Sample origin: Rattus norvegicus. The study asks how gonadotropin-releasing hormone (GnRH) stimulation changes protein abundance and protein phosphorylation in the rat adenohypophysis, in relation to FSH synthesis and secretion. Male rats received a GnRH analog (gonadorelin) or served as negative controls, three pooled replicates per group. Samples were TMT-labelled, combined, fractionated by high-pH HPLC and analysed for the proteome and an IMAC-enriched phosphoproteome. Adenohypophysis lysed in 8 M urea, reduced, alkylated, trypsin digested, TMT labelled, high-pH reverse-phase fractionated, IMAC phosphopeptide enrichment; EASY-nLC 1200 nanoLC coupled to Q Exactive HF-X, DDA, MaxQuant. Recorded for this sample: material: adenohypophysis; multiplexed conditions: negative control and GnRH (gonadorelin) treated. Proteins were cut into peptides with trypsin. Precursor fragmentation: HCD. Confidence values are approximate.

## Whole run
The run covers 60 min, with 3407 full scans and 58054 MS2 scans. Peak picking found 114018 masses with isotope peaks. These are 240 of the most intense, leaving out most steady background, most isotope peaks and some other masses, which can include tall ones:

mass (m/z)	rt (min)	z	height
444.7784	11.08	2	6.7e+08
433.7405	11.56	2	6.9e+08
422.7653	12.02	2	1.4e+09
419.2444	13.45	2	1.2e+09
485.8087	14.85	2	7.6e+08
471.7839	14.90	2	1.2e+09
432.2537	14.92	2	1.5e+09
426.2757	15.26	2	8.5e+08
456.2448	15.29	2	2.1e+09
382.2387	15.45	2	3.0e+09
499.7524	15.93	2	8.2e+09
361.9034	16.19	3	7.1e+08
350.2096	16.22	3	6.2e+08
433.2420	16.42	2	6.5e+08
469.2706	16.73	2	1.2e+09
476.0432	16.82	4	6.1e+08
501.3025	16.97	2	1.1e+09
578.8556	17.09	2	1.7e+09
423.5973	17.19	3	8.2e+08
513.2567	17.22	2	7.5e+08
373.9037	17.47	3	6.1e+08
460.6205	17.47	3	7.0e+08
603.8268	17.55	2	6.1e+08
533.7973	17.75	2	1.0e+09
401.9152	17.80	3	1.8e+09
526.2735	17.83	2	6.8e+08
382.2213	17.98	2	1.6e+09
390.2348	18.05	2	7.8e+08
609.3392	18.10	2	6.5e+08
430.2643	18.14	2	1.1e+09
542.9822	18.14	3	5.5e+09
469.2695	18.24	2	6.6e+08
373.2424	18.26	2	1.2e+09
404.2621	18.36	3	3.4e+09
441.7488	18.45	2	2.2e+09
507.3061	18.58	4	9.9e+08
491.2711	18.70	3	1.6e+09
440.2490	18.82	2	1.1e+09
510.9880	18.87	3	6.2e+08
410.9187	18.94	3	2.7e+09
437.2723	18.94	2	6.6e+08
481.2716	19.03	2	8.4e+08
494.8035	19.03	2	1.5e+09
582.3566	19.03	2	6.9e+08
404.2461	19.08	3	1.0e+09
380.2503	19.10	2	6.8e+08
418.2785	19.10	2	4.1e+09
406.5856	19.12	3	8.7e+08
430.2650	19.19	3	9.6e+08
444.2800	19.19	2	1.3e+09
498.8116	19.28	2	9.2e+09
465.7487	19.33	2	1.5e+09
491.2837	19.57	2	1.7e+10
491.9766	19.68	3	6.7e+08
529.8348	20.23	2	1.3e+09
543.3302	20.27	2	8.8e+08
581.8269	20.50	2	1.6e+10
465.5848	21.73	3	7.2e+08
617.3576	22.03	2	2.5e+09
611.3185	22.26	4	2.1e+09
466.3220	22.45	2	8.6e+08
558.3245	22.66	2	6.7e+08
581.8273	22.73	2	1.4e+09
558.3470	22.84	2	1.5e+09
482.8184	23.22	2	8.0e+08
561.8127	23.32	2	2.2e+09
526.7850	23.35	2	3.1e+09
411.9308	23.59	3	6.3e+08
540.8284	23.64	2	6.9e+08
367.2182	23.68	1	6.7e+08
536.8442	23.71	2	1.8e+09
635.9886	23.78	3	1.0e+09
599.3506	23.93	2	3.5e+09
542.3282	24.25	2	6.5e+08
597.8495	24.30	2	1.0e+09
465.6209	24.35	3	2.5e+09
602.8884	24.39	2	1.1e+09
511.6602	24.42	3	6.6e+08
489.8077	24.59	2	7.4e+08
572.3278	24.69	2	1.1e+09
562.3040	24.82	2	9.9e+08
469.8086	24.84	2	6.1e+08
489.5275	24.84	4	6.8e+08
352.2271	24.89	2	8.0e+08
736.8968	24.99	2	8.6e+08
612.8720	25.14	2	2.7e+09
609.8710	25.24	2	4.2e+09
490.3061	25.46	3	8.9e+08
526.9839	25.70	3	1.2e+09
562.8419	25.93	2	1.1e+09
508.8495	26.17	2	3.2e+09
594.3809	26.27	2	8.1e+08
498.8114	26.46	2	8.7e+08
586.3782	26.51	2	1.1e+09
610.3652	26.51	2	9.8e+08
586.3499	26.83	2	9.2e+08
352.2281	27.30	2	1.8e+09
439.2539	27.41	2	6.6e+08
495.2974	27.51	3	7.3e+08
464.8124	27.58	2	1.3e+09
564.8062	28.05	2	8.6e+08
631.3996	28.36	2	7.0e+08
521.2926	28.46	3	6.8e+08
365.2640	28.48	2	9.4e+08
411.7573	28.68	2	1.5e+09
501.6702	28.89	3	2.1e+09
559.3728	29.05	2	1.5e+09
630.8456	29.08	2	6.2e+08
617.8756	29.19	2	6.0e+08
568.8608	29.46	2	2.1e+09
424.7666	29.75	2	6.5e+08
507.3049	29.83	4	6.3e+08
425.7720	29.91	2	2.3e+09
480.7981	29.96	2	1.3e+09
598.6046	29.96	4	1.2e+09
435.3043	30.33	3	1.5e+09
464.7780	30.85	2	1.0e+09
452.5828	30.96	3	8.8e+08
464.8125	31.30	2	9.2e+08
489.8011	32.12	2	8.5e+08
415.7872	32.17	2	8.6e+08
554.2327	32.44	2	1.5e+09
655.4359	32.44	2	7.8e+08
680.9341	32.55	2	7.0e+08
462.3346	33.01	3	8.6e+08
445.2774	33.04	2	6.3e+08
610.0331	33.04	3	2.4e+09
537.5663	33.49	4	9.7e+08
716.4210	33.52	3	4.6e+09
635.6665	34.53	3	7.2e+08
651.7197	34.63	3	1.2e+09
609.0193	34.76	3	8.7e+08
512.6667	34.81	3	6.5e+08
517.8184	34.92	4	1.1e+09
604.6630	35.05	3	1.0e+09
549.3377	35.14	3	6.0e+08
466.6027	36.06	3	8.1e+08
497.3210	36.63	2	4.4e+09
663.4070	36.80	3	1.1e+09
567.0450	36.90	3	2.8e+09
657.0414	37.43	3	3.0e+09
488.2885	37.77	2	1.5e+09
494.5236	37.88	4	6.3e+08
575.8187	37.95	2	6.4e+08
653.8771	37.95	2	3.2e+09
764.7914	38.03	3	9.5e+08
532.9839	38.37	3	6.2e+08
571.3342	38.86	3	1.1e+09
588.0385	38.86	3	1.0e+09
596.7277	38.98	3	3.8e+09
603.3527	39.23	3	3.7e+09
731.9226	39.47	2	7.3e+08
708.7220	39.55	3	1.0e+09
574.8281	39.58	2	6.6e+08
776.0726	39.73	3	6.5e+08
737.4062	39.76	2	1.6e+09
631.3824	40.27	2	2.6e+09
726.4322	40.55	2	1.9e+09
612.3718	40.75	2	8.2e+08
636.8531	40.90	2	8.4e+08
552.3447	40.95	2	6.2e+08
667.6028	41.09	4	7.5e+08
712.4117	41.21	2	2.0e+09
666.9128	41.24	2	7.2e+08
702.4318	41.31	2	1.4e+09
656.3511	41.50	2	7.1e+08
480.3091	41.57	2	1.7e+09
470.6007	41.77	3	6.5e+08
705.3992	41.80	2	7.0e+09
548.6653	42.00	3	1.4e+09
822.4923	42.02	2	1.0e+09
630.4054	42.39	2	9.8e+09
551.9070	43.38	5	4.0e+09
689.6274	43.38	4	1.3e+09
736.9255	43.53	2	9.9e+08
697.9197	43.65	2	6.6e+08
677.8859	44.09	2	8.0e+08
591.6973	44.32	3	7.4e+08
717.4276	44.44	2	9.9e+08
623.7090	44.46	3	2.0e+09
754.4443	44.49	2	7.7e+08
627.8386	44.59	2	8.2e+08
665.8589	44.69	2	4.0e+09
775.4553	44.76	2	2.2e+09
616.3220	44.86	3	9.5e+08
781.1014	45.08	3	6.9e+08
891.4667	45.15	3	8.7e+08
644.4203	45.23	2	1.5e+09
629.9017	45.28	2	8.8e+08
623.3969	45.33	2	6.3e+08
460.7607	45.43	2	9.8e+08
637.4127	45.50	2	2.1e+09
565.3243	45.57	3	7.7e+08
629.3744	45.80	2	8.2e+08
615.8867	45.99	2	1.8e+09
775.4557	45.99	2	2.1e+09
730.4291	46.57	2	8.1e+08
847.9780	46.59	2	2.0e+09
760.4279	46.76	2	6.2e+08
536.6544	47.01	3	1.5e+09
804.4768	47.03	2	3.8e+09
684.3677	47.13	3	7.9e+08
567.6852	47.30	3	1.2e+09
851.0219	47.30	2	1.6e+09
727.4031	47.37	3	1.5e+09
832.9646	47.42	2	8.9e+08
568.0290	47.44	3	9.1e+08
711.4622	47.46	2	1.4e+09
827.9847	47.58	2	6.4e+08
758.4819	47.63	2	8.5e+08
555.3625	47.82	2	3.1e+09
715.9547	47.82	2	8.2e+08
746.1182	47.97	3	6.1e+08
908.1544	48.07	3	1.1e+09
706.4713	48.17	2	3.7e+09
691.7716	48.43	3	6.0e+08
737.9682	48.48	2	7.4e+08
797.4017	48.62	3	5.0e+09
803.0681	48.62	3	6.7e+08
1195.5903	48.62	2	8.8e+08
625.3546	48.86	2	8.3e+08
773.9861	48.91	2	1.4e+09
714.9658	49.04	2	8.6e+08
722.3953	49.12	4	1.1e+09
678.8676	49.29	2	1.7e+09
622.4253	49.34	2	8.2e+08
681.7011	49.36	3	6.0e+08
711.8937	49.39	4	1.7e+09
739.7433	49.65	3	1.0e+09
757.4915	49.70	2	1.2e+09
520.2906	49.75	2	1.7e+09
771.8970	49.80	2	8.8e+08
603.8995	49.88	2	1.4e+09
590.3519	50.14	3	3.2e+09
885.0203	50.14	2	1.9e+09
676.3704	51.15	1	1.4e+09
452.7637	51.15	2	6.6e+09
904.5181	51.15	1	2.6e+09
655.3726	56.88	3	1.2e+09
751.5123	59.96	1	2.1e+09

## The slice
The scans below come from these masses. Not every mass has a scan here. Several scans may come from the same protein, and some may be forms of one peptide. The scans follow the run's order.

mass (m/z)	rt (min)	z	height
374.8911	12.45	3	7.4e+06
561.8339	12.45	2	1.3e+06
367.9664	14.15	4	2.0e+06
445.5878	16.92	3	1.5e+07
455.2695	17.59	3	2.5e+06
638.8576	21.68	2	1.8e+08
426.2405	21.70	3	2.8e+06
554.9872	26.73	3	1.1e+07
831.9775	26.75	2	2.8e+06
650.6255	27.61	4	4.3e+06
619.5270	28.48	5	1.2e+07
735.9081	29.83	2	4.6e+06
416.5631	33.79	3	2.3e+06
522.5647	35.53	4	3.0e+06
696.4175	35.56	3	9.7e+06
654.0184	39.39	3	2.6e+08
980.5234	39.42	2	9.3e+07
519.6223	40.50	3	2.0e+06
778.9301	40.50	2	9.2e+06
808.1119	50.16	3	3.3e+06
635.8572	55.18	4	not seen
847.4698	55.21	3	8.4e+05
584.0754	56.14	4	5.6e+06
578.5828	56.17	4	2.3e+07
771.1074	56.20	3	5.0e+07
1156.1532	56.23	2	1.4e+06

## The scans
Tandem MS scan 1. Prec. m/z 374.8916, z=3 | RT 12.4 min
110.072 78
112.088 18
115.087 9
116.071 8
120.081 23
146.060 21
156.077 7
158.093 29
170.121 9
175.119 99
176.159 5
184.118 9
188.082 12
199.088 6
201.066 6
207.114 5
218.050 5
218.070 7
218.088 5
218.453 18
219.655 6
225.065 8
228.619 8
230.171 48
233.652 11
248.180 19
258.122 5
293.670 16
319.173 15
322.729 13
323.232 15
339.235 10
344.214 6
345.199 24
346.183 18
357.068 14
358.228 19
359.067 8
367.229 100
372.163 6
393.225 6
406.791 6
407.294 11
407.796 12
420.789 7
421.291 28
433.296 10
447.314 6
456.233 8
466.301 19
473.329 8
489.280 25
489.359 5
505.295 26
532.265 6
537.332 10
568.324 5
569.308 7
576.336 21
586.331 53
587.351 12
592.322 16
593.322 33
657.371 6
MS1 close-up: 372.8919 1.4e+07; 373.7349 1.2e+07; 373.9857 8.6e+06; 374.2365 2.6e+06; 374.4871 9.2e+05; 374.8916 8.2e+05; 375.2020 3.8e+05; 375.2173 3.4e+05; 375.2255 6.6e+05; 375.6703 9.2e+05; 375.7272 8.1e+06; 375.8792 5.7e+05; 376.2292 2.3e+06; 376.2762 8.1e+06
Rank 1: [TMT6plex]-HVAPSNLR [confident, 98%]
Protein: tRNA methyltransferase 10 homolog A (Trmt10a, Q4KLI2)
Peak annotations:
m/z 110.072: imm H
m/z 112.088: imm R-17
m/z 158.093: y(1)-17
m/z 175.119: y(1)
m/z 184.118: b(1)^2+
m/z 230.171: whole tag
m/z 233.652: b(2)^2+
m/z 293.670: y(5)^2+
m/z 339.235: a(1)
m/z 367.229: b(1)
m/z 466.301: b(2)
m/z 489.280: y(4)
m/z 537.332: b(3)
m/z 568.324: y(5)-18
m/z 569.308: y(5)-17
m/z 586.331: y(5)
m/z 657.371: y(6)

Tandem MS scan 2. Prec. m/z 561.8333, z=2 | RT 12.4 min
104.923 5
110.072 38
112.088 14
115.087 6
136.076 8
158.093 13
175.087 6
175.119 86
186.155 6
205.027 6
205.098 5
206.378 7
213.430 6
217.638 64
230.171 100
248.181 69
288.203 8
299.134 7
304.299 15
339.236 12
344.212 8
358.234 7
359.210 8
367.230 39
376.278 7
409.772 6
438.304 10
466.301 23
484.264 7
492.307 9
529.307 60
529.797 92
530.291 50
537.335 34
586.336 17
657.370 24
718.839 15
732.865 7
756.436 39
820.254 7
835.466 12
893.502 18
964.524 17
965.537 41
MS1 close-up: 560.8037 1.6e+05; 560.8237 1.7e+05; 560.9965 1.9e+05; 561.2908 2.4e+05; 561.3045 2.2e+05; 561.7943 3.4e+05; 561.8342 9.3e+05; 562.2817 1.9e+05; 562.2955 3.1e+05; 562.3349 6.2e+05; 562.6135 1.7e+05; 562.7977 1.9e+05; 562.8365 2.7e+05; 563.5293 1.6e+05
The same neutral mass as scan 1, at another charge and at about the same time. Shared peaks include that scan's b(1), b(2), b(3), y(1), y(5) and y(6).
Rank 1: [TMT6plex]-HVAPSNLR [confident, 99%]
Protein: tRNA methyltransferase 10 homolog A (Trmt10a, Q4KLI2)
Peak annotations:
m/z 110.072: imm H
m/z 112.088: imm R-17
m/z 158.093: y(1)-17
m/z 175.119: y(1)
m/z 230.171: whole tag
m/z 288.203: y(2)
m/z 299.134: internal PSN
m/z 339.236: a(1)
m/z 367.230: b(1)
m/z 438.304: a(2)
m/z 466.301: b(2)
m/z 537.335: b(3)
m/z 586.336: y(5)
m/z 657.370: y(6)
m/z 756.436: y(7)
m/z 835.466: b(6)

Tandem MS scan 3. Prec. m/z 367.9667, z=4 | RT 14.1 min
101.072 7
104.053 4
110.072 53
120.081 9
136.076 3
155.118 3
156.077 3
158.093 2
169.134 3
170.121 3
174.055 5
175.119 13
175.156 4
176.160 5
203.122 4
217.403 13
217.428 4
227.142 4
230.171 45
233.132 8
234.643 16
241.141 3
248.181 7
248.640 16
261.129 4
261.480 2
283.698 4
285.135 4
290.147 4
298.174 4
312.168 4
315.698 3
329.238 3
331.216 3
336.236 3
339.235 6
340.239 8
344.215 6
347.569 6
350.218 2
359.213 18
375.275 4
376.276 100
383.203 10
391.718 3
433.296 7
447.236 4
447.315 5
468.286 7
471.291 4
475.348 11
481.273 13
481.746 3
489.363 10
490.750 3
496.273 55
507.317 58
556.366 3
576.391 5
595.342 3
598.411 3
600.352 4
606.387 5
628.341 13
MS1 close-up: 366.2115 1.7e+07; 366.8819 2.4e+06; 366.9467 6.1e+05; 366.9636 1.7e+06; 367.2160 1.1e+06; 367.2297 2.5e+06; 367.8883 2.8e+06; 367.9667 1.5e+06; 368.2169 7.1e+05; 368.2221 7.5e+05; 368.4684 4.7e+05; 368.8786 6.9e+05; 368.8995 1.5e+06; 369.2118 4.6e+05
Rank 1: [TMT6plex]-NHFHQSLK[TMT6plex] [confident, 99%]
Protein: E3 SUMO-protein ligase ZNF451 (Zfp451, A6IN95)
Peak annotations:
m/z 101.072: imm Q
m/z 110.072: imm H
m/z 120.081: imm F
m/z 230.171: whole tag
m/z 241.141: b(2)^2+
m/z 344.215: b(1)
m/z 376.276: y(1)
m/z 383.203: b(4)^2+
m/z 447.236: b(5)^2+
m/z 481.273: b(2)
m/z 481.746: b(6)-18^2+
m/z 489.363: y(2)
m/z 490.750: b(6)^2+
m/z 576.391: y(3)
m/z 600.352: a(3)
m/z 628.341: b(3)

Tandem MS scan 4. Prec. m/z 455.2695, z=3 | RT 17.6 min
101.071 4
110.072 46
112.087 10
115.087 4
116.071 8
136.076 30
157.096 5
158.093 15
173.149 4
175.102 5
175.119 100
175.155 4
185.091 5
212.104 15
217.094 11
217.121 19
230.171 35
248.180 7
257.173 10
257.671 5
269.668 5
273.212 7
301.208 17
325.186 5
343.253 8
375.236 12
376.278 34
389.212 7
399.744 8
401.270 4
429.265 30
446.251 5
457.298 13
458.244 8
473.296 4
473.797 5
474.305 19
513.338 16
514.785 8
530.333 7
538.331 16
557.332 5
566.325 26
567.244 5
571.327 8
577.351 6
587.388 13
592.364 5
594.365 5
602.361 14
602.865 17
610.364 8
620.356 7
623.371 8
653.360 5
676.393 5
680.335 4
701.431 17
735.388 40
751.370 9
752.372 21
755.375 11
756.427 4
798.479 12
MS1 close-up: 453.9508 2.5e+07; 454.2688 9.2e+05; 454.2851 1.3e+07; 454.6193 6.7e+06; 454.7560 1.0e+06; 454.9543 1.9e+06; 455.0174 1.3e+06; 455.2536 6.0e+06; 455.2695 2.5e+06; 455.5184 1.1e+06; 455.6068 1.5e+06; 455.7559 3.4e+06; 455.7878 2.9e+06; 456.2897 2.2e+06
Rank 1: [TMT6plex]-AQHPNIVTVR [probable, 90%]
Protein: Cyclin-dependent kinase 11B (Cdk11b, D4A3G2)
Peak annotations:
m/z 101.071: imm Q
m/z 110.072: imm H
m/z 112.087: imm R-17
m/z 158.093: y(1)-17
m/z 175.119: y(1)
m/z 212.104: internal PN
m/z 230.171: whole tag
m/z 273.212: a(1)
m/z 301.208: b(1)
m/z 325.186: internal PNI
m/z 375.236: y(3)
m/z 389.212: b(5)^2+
m/z 399.744: y(7)^2+
m/z 401.270: a(2)
m/z 429.265: b(2)
m/z 474.305: y(4)
m/z 538.331: a(3)
m/z 566.325: b(3)
m/z 587.388: y(5)
m/z 701.431: y(6)
m/z 798.479: y(7)

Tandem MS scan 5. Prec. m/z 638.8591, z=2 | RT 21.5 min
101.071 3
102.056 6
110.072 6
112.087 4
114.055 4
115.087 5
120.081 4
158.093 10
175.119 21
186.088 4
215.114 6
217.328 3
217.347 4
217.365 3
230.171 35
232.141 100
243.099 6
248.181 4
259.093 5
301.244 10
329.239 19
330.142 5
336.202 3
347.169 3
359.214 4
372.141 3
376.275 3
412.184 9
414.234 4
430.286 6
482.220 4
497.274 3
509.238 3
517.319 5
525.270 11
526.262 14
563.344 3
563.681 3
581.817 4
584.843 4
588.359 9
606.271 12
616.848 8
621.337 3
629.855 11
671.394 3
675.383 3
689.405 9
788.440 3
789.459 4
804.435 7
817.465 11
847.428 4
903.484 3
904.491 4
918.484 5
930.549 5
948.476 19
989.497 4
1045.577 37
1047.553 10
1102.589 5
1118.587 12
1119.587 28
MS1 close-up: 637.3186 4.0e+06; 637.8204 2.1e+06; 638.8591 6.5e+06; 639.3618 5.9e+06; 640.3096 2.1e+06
Rank 1: [TMT6plex]-VTSATQLN[Deamidated]GR [confident, 99%]
Protein: LSM family member 14B (Lsm14b, A0A0G2JZY0)
Peak annotations:
m/z 101.071: imm Q
m/z 112.087: imm R-17
m/z 158.093: y(1)-17
m/z 175.119: y(1)
m/z 215.114: y(2)-17
m/z 230.171: whole tag
m/z 232.141: y(2)
m/z 301.244: a(1)
m/z 329.239: b(1)
m/z 330.142: y(3)-17
m/z 347.169: y(3)
m/z 414.234: internal ATQL
m/z 430.286: b(2)
m/z 517.319: b(3)
m/z 588.359: b(4)
m/z 629.855: prec-18^2+
m/z 671.394: b(5)-18
m/z 689.405: b(5)
m/z 817.465: b(6)
m/z 847.428: y(8)
m/z 930.549: b(7)
m/z 948.476: y(9)
m/z 1045.577: b(8)
m/z 1102.589: b(9)

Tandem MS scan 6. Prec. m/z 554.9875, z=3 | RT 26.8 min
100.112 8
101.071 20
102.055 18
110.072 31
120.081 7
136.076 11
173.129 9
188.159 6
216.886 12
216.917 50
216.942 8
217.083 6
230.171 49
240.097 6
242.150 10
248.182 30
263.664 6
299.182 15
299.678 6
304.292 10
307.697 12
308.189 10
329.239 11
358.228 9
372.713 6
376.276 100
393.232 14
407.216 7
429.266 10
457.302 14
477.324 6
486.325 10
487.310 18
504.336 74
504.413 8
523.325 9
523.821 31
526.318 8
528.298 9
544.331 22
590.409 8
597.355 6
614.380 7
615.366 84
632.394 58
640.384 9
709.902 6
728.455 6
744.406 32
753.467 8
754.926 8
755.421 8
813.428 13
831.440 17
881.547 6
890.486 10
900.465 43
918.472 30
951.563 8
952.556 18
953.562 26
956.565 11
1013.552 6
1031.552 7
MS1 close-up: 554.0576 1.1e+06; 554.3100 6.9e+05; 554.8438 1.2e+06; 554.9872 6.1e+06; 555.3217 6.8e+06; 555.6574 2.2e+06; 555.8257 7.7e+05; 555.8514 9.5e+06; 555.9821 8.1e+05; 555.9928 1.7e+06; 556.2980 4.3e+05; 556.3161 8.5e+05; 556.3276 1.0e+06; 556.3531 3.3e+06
Rank 1: [TMT6plex]-VQSAESSLQQK[TMT6plex] [confident, 99%]
Protein: RUN and FYVE domain-containing protein 1 (Rufy1, F1LR42)
Peak annotations:
m/z 101.071: imm Q
m/z 102.055: imm E
m/z 217.083: internal ES
m/z 230.171: whole tag
m/z 242.150: internal LQ
m/z 308.189: y(3)-17^2+
m/z 329.239: b(1)
m/z 376.276: y(1)
m/z 457.302: b(2)
m/z 486.325: y(2)-18
m/z 487.310: y(2)-17
m/z 504.336: y(2)
m/z 526.318: b(3)-18
m/z 544.331: b(3)
m/z 597.355: b(4)-18
m/z 614.380: y(3)-18
m/z 615.366: b(4)
m/z 632.394: y(3)
m/z 728.455: y(4)-17
m/z 744.406: b(5)
m/z 813.428: b(6)-18
m/z 831.440: b(6)
m/z 900.465: b(7)-18
m/z 918.472: b(7)
m/z 1013.552: b(8)-18
m/z 1031.552: b(8)

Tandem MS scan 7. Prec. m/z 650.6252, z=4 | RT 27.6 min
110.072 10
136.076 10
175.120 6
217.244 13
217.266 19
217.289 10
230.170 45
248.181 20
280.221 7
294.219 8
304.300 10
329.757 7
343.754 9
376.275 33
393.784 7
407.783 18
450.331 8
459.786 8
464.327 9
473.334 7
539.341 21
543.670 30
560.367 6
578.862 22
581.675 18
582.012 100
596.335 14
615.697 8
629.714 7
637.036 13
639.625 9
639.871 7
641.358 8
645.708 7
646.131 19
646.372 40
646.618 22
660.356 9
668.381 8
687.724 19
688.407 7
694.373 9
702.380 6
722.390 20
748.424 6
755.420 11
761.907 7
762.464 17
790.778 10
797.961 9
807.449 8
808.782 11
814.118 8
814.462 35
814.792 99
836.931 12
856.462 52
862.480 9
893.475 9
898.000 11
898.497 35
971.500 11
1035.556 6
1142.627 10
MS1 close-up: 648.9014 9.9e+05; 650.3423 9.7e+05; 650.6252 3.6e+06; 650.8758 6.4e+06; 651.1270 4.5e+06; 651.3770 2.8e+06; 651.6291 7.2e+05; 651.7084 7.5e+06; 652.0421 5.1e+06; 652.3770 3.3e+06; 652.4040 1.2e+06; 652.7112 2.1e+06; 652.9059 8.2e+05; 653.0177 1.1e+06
Rank 1: [TMT6plex]-K[TMT6plex]VQINDK[TMT6plex]DDTSEYK[TMT6plex] [confident, 99%]
Protein: Son of sevenless homolog 1 (Drosophila) (Sos1, A6H9Q3)
Peak annotations:
m/z 136.076: imm Y
m/z 230.170: whole tag
m/z 294.219: b(1)^2+
m/z 343.754: b(2)^2+
m/z 376.275: y(1)
m/z 407.783: b(3)^2+
m/z 464.327: b(4)^2+
m/z 539.341: y(2)
m/z 543.670: b(8)^3+
m/z 578.862: b(6)^2+
m/z 582.012: b(9)^3+
m/z 615.697: b(10)^3+
m/z 646.131: prec-18^4+
m/z 646.372: prec-17^4+
m/z 646.618: prec-17^4+ isotope
m/z 668.381: y(3)
m/z 687.724: b(12)^3+
m/z 722.390: y(8)^2+
m/z 755.420: y(4)
m/z 836.931: y(10)^2+
m/z 856.462: y(5)
m/z 893.475: y(11)^2+
m/z 971.500: y(6)

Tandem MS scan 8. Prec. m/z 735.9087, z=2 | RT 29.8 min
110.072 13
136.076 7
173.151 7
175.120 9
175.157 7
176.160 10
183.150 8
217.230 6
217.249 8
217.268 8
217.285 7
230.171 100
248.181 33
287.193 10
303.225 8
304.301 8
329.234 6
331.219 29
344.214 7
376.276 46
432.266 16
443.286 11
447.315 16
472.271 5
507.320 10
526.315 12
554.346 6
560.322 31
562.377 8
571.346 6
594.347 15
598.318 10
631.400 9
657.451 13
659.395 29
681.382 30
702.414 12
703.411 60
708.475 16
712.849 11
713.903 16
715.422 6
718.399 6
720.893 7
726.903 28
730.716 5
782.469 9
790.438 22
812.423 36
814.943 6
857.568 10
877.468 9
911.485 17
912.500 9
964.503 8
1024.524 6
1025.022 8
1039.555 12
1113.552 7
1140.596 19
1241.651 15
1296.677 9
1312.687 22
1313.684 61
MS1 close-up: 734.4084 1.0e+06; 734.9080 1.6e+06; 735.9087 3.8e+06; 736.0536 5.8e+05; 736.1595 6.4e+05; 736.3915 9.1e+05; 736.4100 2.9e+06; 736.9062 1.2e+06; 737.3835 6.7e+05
Rank 1: [TMT6plex]-TTQVMSSMK[TMT6plex] [confident, 99%]
Protein: RUN and FYVE domain-containing protein 1 (Rufy1, F1LR42)
Peak annotations:
m/z 230.171: whole tag
m/z 303.225: a(1)
m/z 331.219: b(1)
m/z 376.276: y(1)
m/z 432.266: b(2)
m/z 507.320: y(2)
m/z 560.322: b(3)
m/z 594.347: y(3)
m/z 631.400: a(4)
m/z 659.395: b(4)
m/z 681.382: y(4)
m/z 726.903: prec-18^2+
m/z 790.438: b(5)
m/z 812.423: y(5)
m/z 877.468: b(6)
m/z 911.485: y(6)
m/z 964.503: b(7)
m/z 1039.555: y(7)
m/z 1140.596: y(8)

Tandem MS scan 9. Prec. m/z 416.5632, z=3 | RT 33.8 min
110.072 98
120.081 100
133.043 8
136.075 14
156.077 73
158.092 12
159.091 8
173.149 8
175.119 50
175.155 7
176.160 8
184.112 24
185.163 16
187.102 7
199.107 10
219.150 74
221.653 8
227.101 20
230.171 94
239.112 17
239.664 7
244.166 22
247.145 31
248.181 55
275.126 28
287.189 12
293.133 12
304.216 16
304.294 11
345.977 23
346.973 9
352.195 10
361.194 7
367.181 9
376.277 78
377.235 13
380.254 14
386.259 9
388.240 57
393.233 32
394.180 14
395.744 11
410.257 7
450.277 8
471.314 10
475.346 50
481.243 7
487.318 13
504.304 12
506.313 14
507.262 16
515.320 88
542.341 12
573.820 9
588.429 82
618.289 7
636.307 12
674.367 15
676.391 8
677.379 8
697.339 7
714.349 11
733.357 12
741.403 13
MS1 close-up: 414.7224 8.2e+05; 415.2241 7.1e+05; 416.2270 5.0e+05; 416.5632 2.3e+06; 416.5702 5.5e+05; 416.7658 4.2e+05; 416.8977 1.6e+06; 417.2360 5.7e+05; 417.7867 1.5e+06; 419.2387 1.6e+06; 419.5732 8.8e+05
Rank 1: [TMT6plex]-WVPEITHH [confident, 99%]
Protein: Cell division control protein 42 homolog (Cdc42, Q8CFN2)
Peak annotations:
m/z 110.072: imm H
m/z 156.077: y(1)
m/z 159.091: imm W
m/z 230.171: whole tag
m/z 293.133: y(2)
m/z 352.195: internal ITH
m/z 367.181: y(6)^2+
m/z 394.180: y(3)
m/z 487.318: a(2)
m/z 507.262: y(4)
m/z 515.320: b(2)
m/z 618.289: y(5)-18
m/z 636.307: y(5)
m/z 733.357: y(6)
m/z 741.403: b(4)

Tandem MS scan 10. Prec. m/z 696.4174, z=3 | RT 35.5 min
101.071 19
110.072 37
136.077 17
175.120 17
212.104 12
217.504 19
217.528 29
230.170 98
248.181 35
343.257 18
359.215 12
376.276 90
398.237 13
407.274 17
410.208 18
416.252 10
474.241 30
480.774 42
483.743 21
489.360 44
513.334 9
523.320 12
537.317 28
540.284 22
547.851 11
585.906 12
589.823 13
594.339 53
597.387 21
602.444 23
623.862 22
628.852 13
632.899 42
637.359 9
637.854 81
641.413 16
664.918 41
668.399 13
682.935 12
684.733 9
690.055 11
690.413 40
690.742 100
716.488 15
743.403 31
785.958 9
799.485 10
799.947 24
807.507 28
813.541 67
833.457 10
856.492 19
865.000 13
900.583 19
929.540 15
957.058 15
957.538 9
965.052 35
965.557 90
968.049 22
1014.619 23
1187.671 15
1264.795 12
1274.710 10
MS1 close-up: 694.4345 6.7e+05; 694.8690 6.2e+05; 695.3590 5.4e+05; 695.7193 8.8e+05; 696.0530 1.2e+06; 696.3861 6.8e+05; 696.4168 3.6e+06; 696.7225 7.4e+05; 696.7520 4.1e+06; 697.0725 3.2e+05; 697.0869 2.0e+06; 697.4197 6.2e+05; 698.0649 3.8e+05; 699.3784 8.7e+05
Rank 1: [TMT6plex]-EDK[TMT6plex]EINSPNLLK[TMT6plex] [confident, 99%]
Protein: Son of sevenless homolog 1 (Drosophila) (Sos1, A6H9Q3)
Peak annotations:
m/z 212.104: internal PN
m/z 230.170: whole tag
m/z 359.215: b(1)
m/z 376.276: y(1)
m/z 407.274: y(5)^2+
m/z 416.252: b(3)^2+
m/z 474.241: b(2)
m/z 480.774: b(4)^2+
m/z 489.360: y(2)
m/z 537.317: b(5)^2+
m/z 594.339: b(6)^2+
m/z 602.444: y(3)
m/z 628.852: b(7)-18^2+
m/z 637.854: b(7)^2+
m/z 690.413: prec-18^3+
m/z 690.742: prec-17^3+
m/z 716.488: y(4)
m/z 743.403: b(9)^2+
m/z 799.947: b(10)^2+
m/z 807.507: y(10)^2+
m/z 813.541: y(5)
m/z 856.492: b(11)^2+
m/z 900.583: y(6)
m/z 1014.619: y(7)
m/z 1187.671: b(6)
m/z 1274.710: b(7)

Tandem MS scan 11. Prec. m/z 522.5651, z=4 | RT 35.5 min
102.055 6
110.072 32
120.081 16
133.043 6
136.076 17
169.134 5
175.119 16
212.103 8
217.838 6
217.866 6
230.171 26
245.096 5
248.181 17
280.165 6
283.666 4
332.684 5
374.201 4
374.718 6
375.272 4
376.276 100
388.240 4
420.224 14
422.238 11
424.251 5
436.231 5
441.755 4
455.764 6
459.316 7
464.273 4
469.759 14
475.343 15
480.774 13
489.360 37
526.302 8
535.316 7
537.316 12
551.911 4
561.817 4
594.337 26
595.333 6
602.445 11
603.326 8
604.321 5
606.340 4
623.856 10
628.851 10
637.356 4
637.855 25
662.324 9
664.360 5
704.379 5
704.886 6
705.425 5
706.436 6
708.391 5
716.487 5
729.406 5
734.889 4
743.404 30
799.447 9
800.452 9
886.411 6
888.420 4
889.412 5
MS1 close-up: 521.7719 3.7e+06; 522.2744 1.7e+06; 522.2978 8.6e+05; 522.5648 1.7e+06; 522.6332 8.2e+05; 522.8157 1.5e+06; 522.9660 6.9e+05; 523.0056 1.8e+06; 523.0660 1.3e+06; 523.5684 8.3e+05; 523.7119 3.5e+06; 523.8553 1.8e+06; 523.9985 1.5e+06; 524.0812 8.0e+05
The same neutral mass as scan 10, at another charge and at about the same time. Shared peaks include that scan's b(5)^2+, b(6)^2+, b(7)^2+, b(9)^2+, y(1), y(2), y(3) and y(4).
Rank 1: [TMT6plex]-EDK[TMT6plex]EINSPNLLK[TMT6plex] [confident, 99%]
Protein: Son of sevenless homolog 1 (Drosophila) (Sos1, A6H9Q3)
Peak annotations:
m/z 102.055: imm E
m/z 230.171: whole tag
m/z 376.276: y(1)
m/z 480.774: b(4)^2+
m/z 489.360: y(2)
m/z 537.316: b(5)^2+
m/z 594.337: b(6)^2+
m/z 602.445: y(3)
m/z 628.851: b(7)-18^2+
m/z 637.855: b(7)^2+
m/z 716.487: y(4)
m/z 734.889: b(9)-17^2+
m/z 743.404: b(9)^2+

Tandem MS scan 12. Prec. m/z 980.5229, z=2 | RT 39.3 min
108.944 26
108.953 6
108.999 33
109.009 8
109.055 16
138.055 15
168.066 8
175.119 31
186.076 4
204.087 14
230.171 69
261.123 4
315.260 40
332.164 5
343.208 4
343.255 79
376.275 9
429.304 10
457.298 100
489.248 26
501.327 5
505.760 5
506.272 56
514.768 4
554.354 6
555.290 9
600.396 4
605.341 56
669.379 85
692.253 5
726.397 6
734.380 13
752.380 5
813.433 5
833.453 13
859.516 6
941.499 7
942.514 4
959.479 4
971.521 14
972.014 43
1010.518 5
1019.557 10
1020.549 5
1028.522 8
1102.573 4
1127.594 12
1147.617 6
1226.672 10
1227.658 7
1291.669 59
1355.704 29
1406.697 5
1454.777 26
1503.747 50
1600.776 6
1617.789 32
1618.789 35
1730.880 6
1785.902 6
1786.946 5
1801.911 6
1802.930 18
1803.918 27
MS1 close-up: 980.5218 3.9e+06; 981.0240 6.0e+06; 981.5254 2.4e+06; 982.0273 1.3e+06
Rank 1: [TMT6plex]-INPDGSQSVVEVPYAR [confident, 99%]
Protein: Canopy 2 homolog (Zebrafish) (Cnpy2, A0A8I6APW9)
Peak annotations:
m/z 175.119: y(1)
m/z 230.171: whole tag
m/z 261.123: internal PY
m/z 315.260: a(1)
m/z 332.164: internal PYA
m/z 343.255: b(1)
m/z 429.304: a(2)
m/z 457.298: b(2)
m/z 489.248: y(4)-17
m/z 506.272: y(4)
m/z 554.354: b(3)
m/z 605.341: y(5)
m/z 669.379: b(4)
m/z 726.397: b(5)
m/z 734.380: y(6)
m/z 752.380: y(14)^2+
m/z 813.433: b(6)
m/z 833.453: y(7)
m/z 941.499: b(7)
m/z 971.521: prec-18^2+
m/z 972.014: prec-17^2+
m/z 1010.518: b(8)-18
m/z 1019.557: y(9)
m/z 1028.522: b(8)
m/z 1127.594: b(9)
m/z 1147.617: y(10)
m/z 1226.672: b(10)
m/z 1291.669: y(12)
m/z 1355.704: b(11)
m/z 1406.697: y(13)
m/z 1454.777: b(12)
m/z 1503.747: y(14)
m/z 1600.776: y(15)-17
m/z 1617.789: y(15)
m/z 1618.789: y(15) isotope

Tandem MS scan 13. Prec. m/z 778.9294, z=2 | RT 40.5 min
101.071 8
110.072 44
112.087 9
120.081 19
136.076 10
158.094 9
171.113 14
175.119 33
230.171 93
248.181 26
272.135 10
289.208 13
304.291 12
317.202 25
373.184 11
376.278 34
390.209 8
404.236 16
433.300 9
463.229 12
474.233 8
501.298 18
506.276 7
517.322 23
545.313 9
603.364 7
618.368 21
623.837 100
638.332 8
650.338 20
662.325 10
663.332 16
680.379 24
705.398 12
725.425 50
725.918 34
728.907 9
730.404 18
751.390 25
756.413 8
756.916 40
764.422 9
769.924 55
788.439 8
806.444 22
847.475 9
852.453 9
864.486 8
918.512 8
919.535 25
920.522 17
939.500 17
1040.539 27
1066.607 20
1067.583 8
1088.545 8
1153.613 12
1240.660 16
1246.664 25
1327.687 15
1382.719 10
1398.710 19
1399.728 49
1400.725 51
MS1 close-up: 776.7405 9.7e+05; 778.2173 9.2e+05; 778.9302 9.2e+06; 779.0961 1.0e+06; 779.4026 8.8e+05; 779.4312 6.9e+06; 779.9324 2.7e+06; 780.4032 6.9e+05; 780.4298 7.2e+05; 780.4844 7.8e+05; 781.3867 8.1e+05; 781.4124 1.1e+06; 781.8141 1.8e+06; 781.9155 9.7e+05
Rank 1: [TMT6plex]-SSLTSTIFTTGGR [confident, 99%]
Protein: Tenascin-R (Tnr, Q05546)
Peak annotations:
m/z 112.087: imm R-17
m/z 120.081: imm F
m/z 158.094: y(1)-17
m/z 175.119: y(1)
m/z 230.171: whole tag
m/z 272.135: y(3)-17
m/z 289.208: a(1)
m/z 317.202: b(1)
m/z 373.184: y(4)-17
m/z 390.209: y(4)
m/z 404.236: b(2)
m/z 474.233: y(5)-17
m/z 517.322: b(3)
m/z 618.368: b(4)
m/z 638.332: y(6)
m/z 705.398: b(5)
m/z 769.924: prec-18^2+
m/z 788.439: b(6)-18
m/z 806.444: b(6)
m/z 852.453: y(8)
m/z 919.535: b(7)
m/z 939.500: y(9)
m/z 1040.539: y(10)
m/z 1066.607: b(8)
m/z 1153.613: y(11)
m/z 1240.660: y(12)
m/z 1382.719: b(12)

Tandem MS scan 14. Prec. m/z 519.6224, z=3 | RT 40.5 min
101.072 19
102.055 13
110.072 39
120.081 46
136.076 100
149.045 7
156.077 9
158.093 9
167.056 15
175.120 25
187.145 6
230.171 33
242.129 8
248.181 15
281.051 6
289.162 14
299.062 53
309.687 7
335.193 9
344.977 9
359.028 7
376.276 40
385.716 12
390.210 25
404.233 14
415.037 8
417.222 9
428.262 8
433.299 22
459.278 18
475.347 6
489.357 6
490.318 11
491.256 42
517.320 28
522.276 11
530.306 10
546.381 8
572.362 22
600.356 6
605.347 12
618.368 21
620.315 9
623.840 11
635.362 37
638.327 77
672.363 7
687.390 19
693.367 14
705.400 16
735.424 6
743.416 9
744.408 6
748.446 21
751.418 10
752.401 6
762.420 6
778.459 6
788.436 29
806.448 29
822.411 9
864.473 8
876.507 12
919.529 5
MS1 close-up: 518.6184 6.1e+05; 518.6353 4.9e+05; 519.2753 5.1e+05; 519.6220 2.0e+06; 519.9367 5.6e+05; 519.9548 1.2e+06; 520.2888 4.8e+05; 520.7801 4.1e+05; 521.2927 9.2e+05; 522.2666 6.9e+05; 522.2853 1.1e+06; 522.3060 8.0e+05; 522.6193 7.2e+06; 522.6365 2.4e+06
Same neutral mass as scan 13, at another charge and at about the same time. Recurring here: scan 13's b(3), b(4), b(5), b(6), b(7), y(1), y(4) and y(6).
Rank 1: [TMT6plex]-SSLTSTIFTTGGR [confident, 99%]
Protein: Tenascin-R (Tnr, Q05546)
Peak annotations:
m/z 120.081: imm F
m/z 158.093: y(1)-17
m/z 175.120: y(1)
m/z 230.171: whole tag
m/z 289.162: y(3)
m/z 390.210: y(4)
m/z 404.233: b(2)
m/z 491.256: y(5)
m/z 517.320: b(3)
m/z 600.356: b(4)-18
m/z 618.368: b(4)
m/z 620.315: y(6)-18
m/z 638.327: y(6)
m/z 687.390: b(5)-18
m/z 705.400: b(5)
m/z 751.418: y(7)
m/z 788.436: b(6)-18
m/z 806.448: b(6)
m/z 919.529: b(7)

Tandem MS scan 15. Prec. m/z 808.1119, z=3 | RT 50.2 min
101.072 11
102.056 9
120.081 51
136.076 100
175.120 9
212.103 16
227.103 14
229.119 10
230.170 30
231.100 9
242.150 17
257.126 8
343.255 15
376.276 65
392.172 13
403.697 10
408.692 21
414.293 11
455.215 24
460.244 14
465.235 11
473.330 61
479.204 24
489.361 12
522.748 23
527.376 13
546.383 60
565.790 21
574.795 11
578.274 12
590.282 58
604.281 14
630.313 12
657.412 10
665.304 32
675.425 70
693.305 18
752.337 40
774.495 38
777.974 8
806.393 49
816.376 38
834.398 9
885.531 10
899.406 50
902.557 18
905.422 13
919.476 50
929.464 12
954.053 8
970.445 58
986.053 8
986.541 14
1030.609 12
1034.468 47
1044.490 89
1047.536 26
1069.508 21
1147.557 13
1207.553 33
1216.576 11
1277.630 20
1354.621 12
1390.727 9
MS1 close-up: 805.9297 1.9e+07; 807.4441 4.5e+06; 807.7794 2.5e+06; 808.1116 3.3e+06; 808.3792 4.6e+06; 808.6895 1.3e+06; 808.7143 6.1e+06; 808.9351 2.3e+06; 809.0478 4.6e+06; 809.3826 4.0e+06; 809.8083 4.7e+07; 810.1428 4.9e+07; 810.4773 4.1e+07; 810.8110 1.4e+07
Rank 1: [TMT6plex]-DTSC[Carbamidomethyl]LLQTELQQVEGLK[TMT6plex] picked at isotope +2 [confident, 99%]
Protein: RUN and FYVE domain-containing protein 1 (Rufy1, F1LR42)
Peak annotations:
m/z 101.072: imm Q
m/z 102.056: imm E
m/z 230.170: whole tag
m/z 376.276: y(1)
m/z 489.361: y(2)
m/z 546.383: y(3)
m/z 657.412: y(4)-18
m/z 675.425: y(4)
m/z 693.305: b(4)
m/z 774.495: y(5)
m/z 806.393: b(5)
m/z 885.531: y(6)-17
m/z 902.557: y(6)
m/z 919.476: b(6)
m/z 1030.609: y(7)
m/z 1047.536: b(7)
m/z 1277.630: b(9)

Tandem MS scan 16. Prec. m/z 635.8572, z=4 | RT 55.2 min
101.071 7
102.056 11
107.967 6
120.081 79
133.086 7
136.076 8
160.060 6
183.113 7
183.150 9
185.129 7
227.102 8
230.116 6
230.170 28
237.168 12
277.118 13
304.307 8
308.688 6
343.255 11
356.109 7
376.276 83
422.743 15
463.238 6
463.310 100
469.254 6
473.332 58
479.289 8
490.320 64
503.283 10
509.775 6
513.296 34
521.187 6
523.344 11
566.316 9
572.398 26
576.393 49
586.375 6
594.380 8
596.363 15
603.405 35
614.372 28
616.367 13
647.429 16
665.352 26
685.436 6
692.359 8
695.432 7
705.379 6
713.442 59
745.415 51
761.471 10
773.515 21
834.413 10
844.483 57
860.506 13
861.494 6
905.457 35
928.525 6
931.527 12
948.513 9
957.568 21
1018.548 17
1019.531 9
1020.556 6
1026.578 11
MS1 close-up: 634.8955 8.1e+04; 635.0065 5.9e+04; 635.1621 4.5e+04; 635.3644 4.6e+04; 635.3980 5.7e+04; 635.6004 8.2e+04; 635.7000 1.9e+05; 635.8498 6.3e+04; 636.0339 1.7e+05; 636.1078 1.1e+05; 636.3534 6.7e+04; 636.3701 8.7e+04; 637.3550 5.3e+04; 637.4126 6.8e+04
Rank 1: [TMT6plex]-NVFDEAILAALEPPETQPK[TMT6plex] [probable, 90%]
Protein: a variant or close relative of Cell division control protein 42 homolog (Cdc42, Q8CFN2)
Peak annotations:
m/z 101.071: imm Q
m/z 102.056: imm E
m/z 120.081: imm F
m/z 230.170: whole tag
m/z 237.168: y(2)^2+
m/z 376.276: y(1)
m/z 473.332: y(2)
m/z 513.296: y(7)^2+
m/z 705.379: b(4)
m/z 834.413: b(5)
m/z 905.457: b(6)
m/z 928.525: y(6)
m/z 1018.548: b(7)
Probable co-eluting peptide: [TMT6plex]-LPSSVFASEFEEDVGLLNK[TMT6plex], charge 4, m/z 635.60; its peaks: y(2) 490.320, y(3) 603.405, b(4) 614.372, b(5) 713.442, b(6) 860.506

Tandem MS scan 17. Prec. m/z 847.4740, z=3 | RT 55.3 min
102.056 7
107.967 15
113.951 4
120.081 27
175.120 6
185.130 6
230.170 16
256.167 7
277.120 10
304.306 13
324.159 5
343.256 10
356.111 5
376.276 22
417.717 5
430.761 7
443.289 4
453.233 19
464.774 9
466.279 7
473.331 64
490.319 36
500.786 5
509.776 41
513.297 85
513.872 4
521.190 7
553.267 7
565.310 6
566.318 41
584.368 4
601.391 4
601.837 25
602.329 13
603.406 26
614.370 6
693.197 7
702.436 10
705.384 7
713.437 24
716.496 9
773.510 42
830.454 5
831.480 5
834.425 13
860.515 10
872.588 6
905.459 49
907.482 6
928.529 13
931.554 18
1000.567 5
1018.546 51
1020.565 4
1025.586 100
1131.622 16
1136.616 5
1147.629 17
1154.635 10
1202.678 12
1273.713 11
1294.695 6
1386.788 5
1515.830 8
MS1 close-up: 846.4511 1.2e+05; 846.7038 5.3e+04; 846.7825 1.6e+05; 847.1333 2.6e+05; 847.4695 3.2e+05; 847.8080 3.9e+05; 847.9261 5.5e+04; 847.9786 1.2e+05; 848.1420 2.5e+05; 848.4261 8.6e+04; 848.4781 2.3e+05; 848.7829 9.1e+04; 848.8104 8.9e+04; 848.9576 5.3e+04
Same neutral mass as scan 16, in a different charge state and at about the same time. Recurring here: scan 16's b(4), b(5), b(6), b(7), y(1), y(2), y(6) and y(7)^2+.
Rank 1: [TMT6plex]-NVFDEAILAALEPPETQPK[TMT6plex] [confident, 99%]
Protein: a variant or close relative of Cell division control protein 42 homolog (Cdc42, Q8CFN2)
Peak annotations:
m/z 102.056: imm E
m/z 120.081: imm F
m/z 185.130: internal AI
m/z 230.170: whole tag
m/z 256.167: internal LAA
m/z 324.159: internal EPP
m/z 376.276: y(1)
m/z 443.289: b(2)
m/z 464.774: y(6)^2+
m/z 473.331: y(2)
m/z 513.297: y(7)^2+
m/z 553.267: internal PPETQ
m/z 584.368: y(3)-17
m/z 601.391: y(3)
m/z 702.436: y(4)
m/z 705.384: b(4)
m/z 831.480: y(5)
m/z 834.425: b(5)
m/z 905.459: b(6)
m/z 928.529: y(6)
m/z 1018.546: b(7)
m/z 1025.586: y(7)
m/z 1131.622: b(8)
m/z 1136.616: y(8)-18
m/z 1154.635: y(8)
m/z 1202.678: b(9)
m/z 1273.713: b(10)
m/z 1386.788: b(11)
m/z 1515.830: b(12)

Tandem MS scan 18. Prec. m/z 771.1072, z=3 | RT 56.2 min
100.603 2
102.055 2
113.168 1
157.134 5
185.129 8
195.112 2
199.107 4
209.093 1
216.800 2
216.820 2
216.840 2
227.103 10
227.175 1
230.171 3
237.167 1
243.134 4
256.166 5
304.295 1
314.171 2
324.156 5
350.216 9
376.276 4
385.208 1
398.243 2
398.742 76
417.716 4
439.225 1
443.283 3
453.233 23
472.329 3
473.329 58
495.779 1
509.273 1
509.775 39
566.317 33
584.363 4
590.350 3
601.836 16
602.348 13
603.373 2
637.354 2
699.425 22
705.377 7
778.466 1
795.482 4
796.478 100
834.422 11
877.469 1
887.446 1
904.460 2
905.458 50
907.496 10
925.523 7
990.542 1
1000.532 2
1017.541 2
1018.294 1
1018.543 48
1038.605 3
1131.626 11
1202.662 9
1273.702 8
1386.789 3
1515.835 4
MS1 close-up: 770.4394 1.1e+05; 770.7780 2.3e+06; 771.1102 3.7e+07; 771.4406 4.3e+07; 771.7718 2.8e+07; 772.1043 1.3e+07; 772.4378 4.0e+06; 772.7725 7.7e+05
Rank 1: [TMT6plex]-NVFDEAILAALEPPEPK[TMT6plex] [confident, 99%]
Protein: Cell division control protein 42 homolog (Cdc42, Q8CFN2)
Peak annotations:
m/z 102.055: imm E
m/z 157.134: internal AI-28
m/z 185.129: internal AI
m/z 195.112: internal PP
m/z 199.107: internal EP-28
m/z 209.093: internal EP-18
m/z 227.103: internal EP
m/z 227.175: internal IL
m/z 230.171: whole tag
m/z 237.167: y(2)^2+
m/z 243.134: internal LE
m/z 256.166: internal LAA
m/z 314.171: internal EAI
m/z 324.156: internal EPP
m/z 350.216: y(4)^2+
m/z 376.276: y(1)
m/z 385.208: internal AALE
m/z 398.742: y(5)^2+
m/z 443.283: b(2)
m/z 473.329: y(2)
m/z 584.363: y(3)-18
m/z 590.350: b(3)
m/z 699.425: y(4)
m/z 705.377: b(4)
m/z 778.466: y(5)-18
m/z 796.478: y(5)
m/z 834.422: b(5)
m/z 877.469: a(6)
m/z 887.446: b(6)-18
m/z 905.458: b(6)
m/z 925.523: y(6)
m/z 990.542: a(7)
m/z 1000.532: b(7)-18
m/z 1018.543: b(7)
m/z 1038.605: y(7)
m/z 1131.626: b(8)
m/z 1202.662: b(9)
m/z 1273.702: b(10)
m/z 1386.789: b(11)
m/z 1515.835: b(12)

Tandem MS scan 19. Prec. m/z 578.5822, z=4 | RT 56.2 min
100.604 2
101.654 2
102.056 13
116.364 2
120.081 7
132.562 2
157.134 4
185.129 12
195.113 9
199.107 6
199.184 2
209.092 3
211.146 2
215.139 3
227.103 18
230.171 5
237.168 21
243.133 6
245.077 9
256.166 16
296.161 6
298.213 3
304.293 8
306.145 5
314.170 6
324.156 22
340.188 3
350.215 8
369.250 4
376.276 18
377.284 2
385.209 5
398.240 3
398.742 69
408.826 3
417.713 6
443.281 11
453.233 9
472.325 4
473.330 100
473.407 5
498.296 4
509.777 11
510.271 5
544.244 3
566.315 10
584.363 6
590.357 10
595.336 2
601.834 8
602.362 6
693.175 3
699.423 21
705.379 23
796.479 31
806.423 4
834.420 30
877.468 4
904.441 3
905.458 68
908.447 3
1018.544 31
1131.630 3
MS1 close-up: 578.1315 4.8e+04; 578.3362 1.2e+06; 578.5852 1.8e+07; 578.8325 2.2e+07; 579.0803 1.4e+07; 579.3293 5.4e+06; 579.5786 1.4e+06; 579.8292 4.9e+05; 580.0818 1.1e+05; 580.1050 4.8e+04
The same neutral mass as scan 18, at another charge and at about the same time. The peaks in common include that scan's b(8), y(1), y(2), y(2)^2+, y(4), y(4)^2+, y(5) and y(5)^2+.
Rank 1: [TMT6plex]-NVFDEAILAALEPPEPK[TMT6plex] [confident, 99%]
Protein: Cell division control protein 42 homolog (Cdc42, Q8CFN2)
Peak annotations:
m/z 102.056: imm E
m/z 120.081: imm F
m/z 157.134: internal AI-28
m/z 185.129: internal AI
m/z 195.113: internal PP
m/z 199.107: internal EP-28
m/z 209.092: internal EP-18
m/z 215.139: internal LE-28
m/z 227.103: internal EP
m/z 230.171: whole tag
m/z 237.168: y(2)^2+
m/z 243.133: internal LE
m/z 245.077: internal DE
m/z 256.166: internal LAA
m/z 296.161: internal EAI-18
m/z 298.213: internal AIL
m/z 306.145: internal EPP-18
m/z 314.170: internal EAI
m/z 324.156: internal EPP
m/z 340.188: internal LEP
m/z 350.215: y(4)^2+
m/z 369.250: internal AILA
m/z 376.276: y(1)
m/z 385.209: internal AALE
m/z 398.742: y(5)^2+
m/z 443.281: b(2)
m/z 473.330: y(2)
m/z 584.363: y(3)-18
m/z 590.357: b(3)
m/z 699.423: y(4)
m/z 705.379: b(4)
m/z 796.479: y(5)
m/z 806.423: a(5)
m/z 834.420: b(5)
m/z 877.468: a(6)
m/z 905.458: b(6)
m/z 1018.544: b(7)
m/z 1131.630: b(8)

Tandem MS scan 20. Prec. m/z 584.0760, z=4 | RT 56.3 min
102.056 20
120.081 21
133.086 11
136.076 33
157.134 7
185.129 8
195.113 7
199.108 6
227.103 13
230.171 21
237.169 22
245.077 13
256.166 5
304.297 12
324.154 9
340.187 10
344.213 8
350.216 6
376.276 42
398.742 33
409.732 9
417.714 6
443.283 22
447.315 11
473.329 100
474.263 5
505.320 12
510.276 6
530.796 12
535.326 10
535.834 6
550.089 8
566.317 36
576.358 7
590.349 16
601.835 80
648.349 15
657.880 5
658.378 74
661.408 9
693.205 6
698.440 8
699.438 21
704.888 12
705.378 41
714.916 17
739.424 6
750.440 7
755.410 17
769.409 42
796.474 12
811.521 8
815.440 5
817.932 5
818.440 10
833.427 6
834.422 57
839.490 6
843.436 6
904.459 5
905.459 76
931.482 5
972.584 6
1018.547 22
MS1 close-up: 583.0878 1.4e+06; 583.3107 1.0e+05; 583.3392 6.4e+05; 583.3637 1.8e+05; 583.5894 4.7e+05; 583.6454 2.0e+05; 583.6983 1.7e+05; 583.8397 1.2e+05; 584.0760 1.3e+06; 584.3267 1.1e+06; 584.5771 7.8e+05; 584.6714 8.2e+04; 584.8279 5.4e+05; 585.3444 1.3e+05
Against scan 18, the neutral mass is about 21.98 Da heavier. Shared peaks include scan 18's b(6), b(7), y(1), y(2), y(2)^2+, y(4)^2+, y(5) and y(5)^2+.
Rank 1: [TMT6plex]-NVFDEAILAALEPPEPK[TMT6plex] + a sodium ion in place of a proton (+21.982 Da) (site open) [probable, 90%]
Protein: Cell division control protein 42 homolog (Cdc42, Q8CFN2)
Peak annotations:
m/z 102.056: imm E
m/z 120.081: imm F
m/z 157.134: internal AI-28
m/z 185.129: internal AI
m/z 195.113: internal PP
m/z 199.108: internal PE-28
m/z 227.103: internal PE
m/z 230.171: whole tag
m/z 237.169: y(2)^2+
m/z 245.077: internal DE
m/z 256.166: internal LAA
m/z 324.154: internal PPE
m/z 344.213: b(1)
m/z 350.216: y(4)^2+
m/z 376.276: y(1)
m/z 398.742: y(5)^2+
m/z 443.283: b(2)
m/z 473.329: y(2)
m/z 530.796: y(7)^2+
m/z 566.317: y(8)^2+
m/z 590.349: b(3)
m/z 601.835: y(9)^2+
m/z 658.378: y(10)^2+
m/z 705.378: b(4)
m/z 714.916: y(11)^2+
m/z 750.440: y(12)^2+
m/z 796.474: y(5)
m/z 834.422: b(5)
m/z 905.459: b(6)
m/z 1018.547: b(7)

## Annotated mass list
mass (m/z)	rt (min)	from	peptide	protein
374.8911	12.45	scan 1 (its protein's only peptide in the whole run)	[TMT6plex]-HVAPSNLR	Trmt10a (rests on one peptide)
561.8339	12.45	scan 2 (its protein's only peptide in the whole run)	[TMT6plex]-HVAPSNLR	Trmt10a (rests on one peptide)
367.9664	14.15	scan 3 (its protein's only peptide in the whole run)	[TMT6plex]-NHFHQSLK[TMT6plex]	Zfp451 (rests on one peptide)
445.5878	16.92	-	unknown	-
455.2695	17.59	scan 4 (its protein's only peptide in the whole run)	[TMT6plex]-AQHPNIVTVR	Cdk11b (rests on one peptide)
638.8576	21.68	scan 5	[TMT6plex]-VTSATQLN[Deamidated]GR	Lsm14b
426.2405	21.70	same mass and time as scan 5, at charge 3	[TMT6plex]-VTSATQLN[Deamidated]GR	Lsm14b
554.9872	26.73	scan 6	[TMT6plex]-VQSAESSLQQK[TMT6plex]	Rufy1
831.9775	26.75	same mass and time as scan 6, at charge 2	[TMT6plex]-VQSAESSLQQK[TMT6plex]	Rufy1
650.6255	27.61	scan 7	[TMT6plex]-K[TMT6plex]VQINDK[TMT6plex]DDTSEYK[TMT6plex]	Sos1
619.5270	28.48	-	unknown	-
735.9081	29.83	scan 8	[TMT6plex]-TTQVMSSMK[TMT6plex]	Rufy1
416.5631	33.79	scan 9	[TMT6plex]-WVPEITHH	Cdc42
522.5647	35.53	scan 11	[TMT6plex]-EDK[TMT6plex]EINSPNLLK[TMT6plex]	Sos1
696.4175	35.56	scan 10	[TMT6plex]-EDK[TMT6plex]EINSPNLLK[TMT6plex]	Sos1
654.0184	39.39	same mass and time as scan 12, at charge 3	[TMT6plex]-INPDGSQSVVEVPYAR	Cnpy2
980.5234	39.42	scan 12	[TMT6plex]-INPDGSQSVVEVPYAR	Cnpy2
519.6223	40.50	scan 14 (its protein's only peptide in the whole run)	[TMT6plex]-SSLTSTIFTTGGR	Tnr (rests on one peptide)
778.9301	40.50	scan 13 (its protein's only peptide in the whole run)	[TMT6plex]-SSLTSTIFTTGGR	Tnr (rests on one peptide)
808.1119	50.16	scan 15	[TMT6plex]-DTSC[Carbamidomethyl]LLQTELQQVEGLK[TMT6plex] picked at isotope +2	Rufy1
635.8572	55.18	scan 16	[TMT6plex]-NVFDEAILAALEPPETQPK[TMT6plex]	a variant or close relative of Cdc42
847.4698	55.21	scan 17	[TMT6plex]-NVFDEAILAALEPPETQPK[TMT6plex]	a variant or close relative of Cdc42
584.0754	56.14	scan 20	[TMT6plex]-NVFDEAILAALEPPEPK[TMT6plex] with a sodium ion in place of a proton (+21.982 Da) (unlocalised)	Cdc42
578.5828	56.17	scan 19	[TMT6plex]-NVFDEAILAALEPPEPK[TMT6plex]	Cdc42
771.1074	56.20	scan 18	[TMT6plex]-NVFDEAILAALEPPEPK[TMT6plex]	Cdc42
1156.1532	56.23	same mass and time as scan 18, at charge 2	[TMT6plex]-NVFDEAILAALEPPEPK[TMT6plex]	Cdc42

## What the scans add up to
- Scans 6, 8 and 15: 3 peptides of RUN and FYVE domain-containing protein 1 (Rufy1, F1LR42). These scans cover residues 473-483, 494-502 and 573-589 of its 711 residues.
- Scans 7, 10 and 11: 2 peptides of Son of sevenless homolog 1 (Drosophila) (Sos1, A6H9Q3). These scans cover residues 498-511 and 812-823 of its 1319 residues.
- Scans 9, 16, 17, 18, 19 and 20: 3 peptides of Cell division control protein 42 homolog (Cdc42, Q8CFN2) or of its close relatives.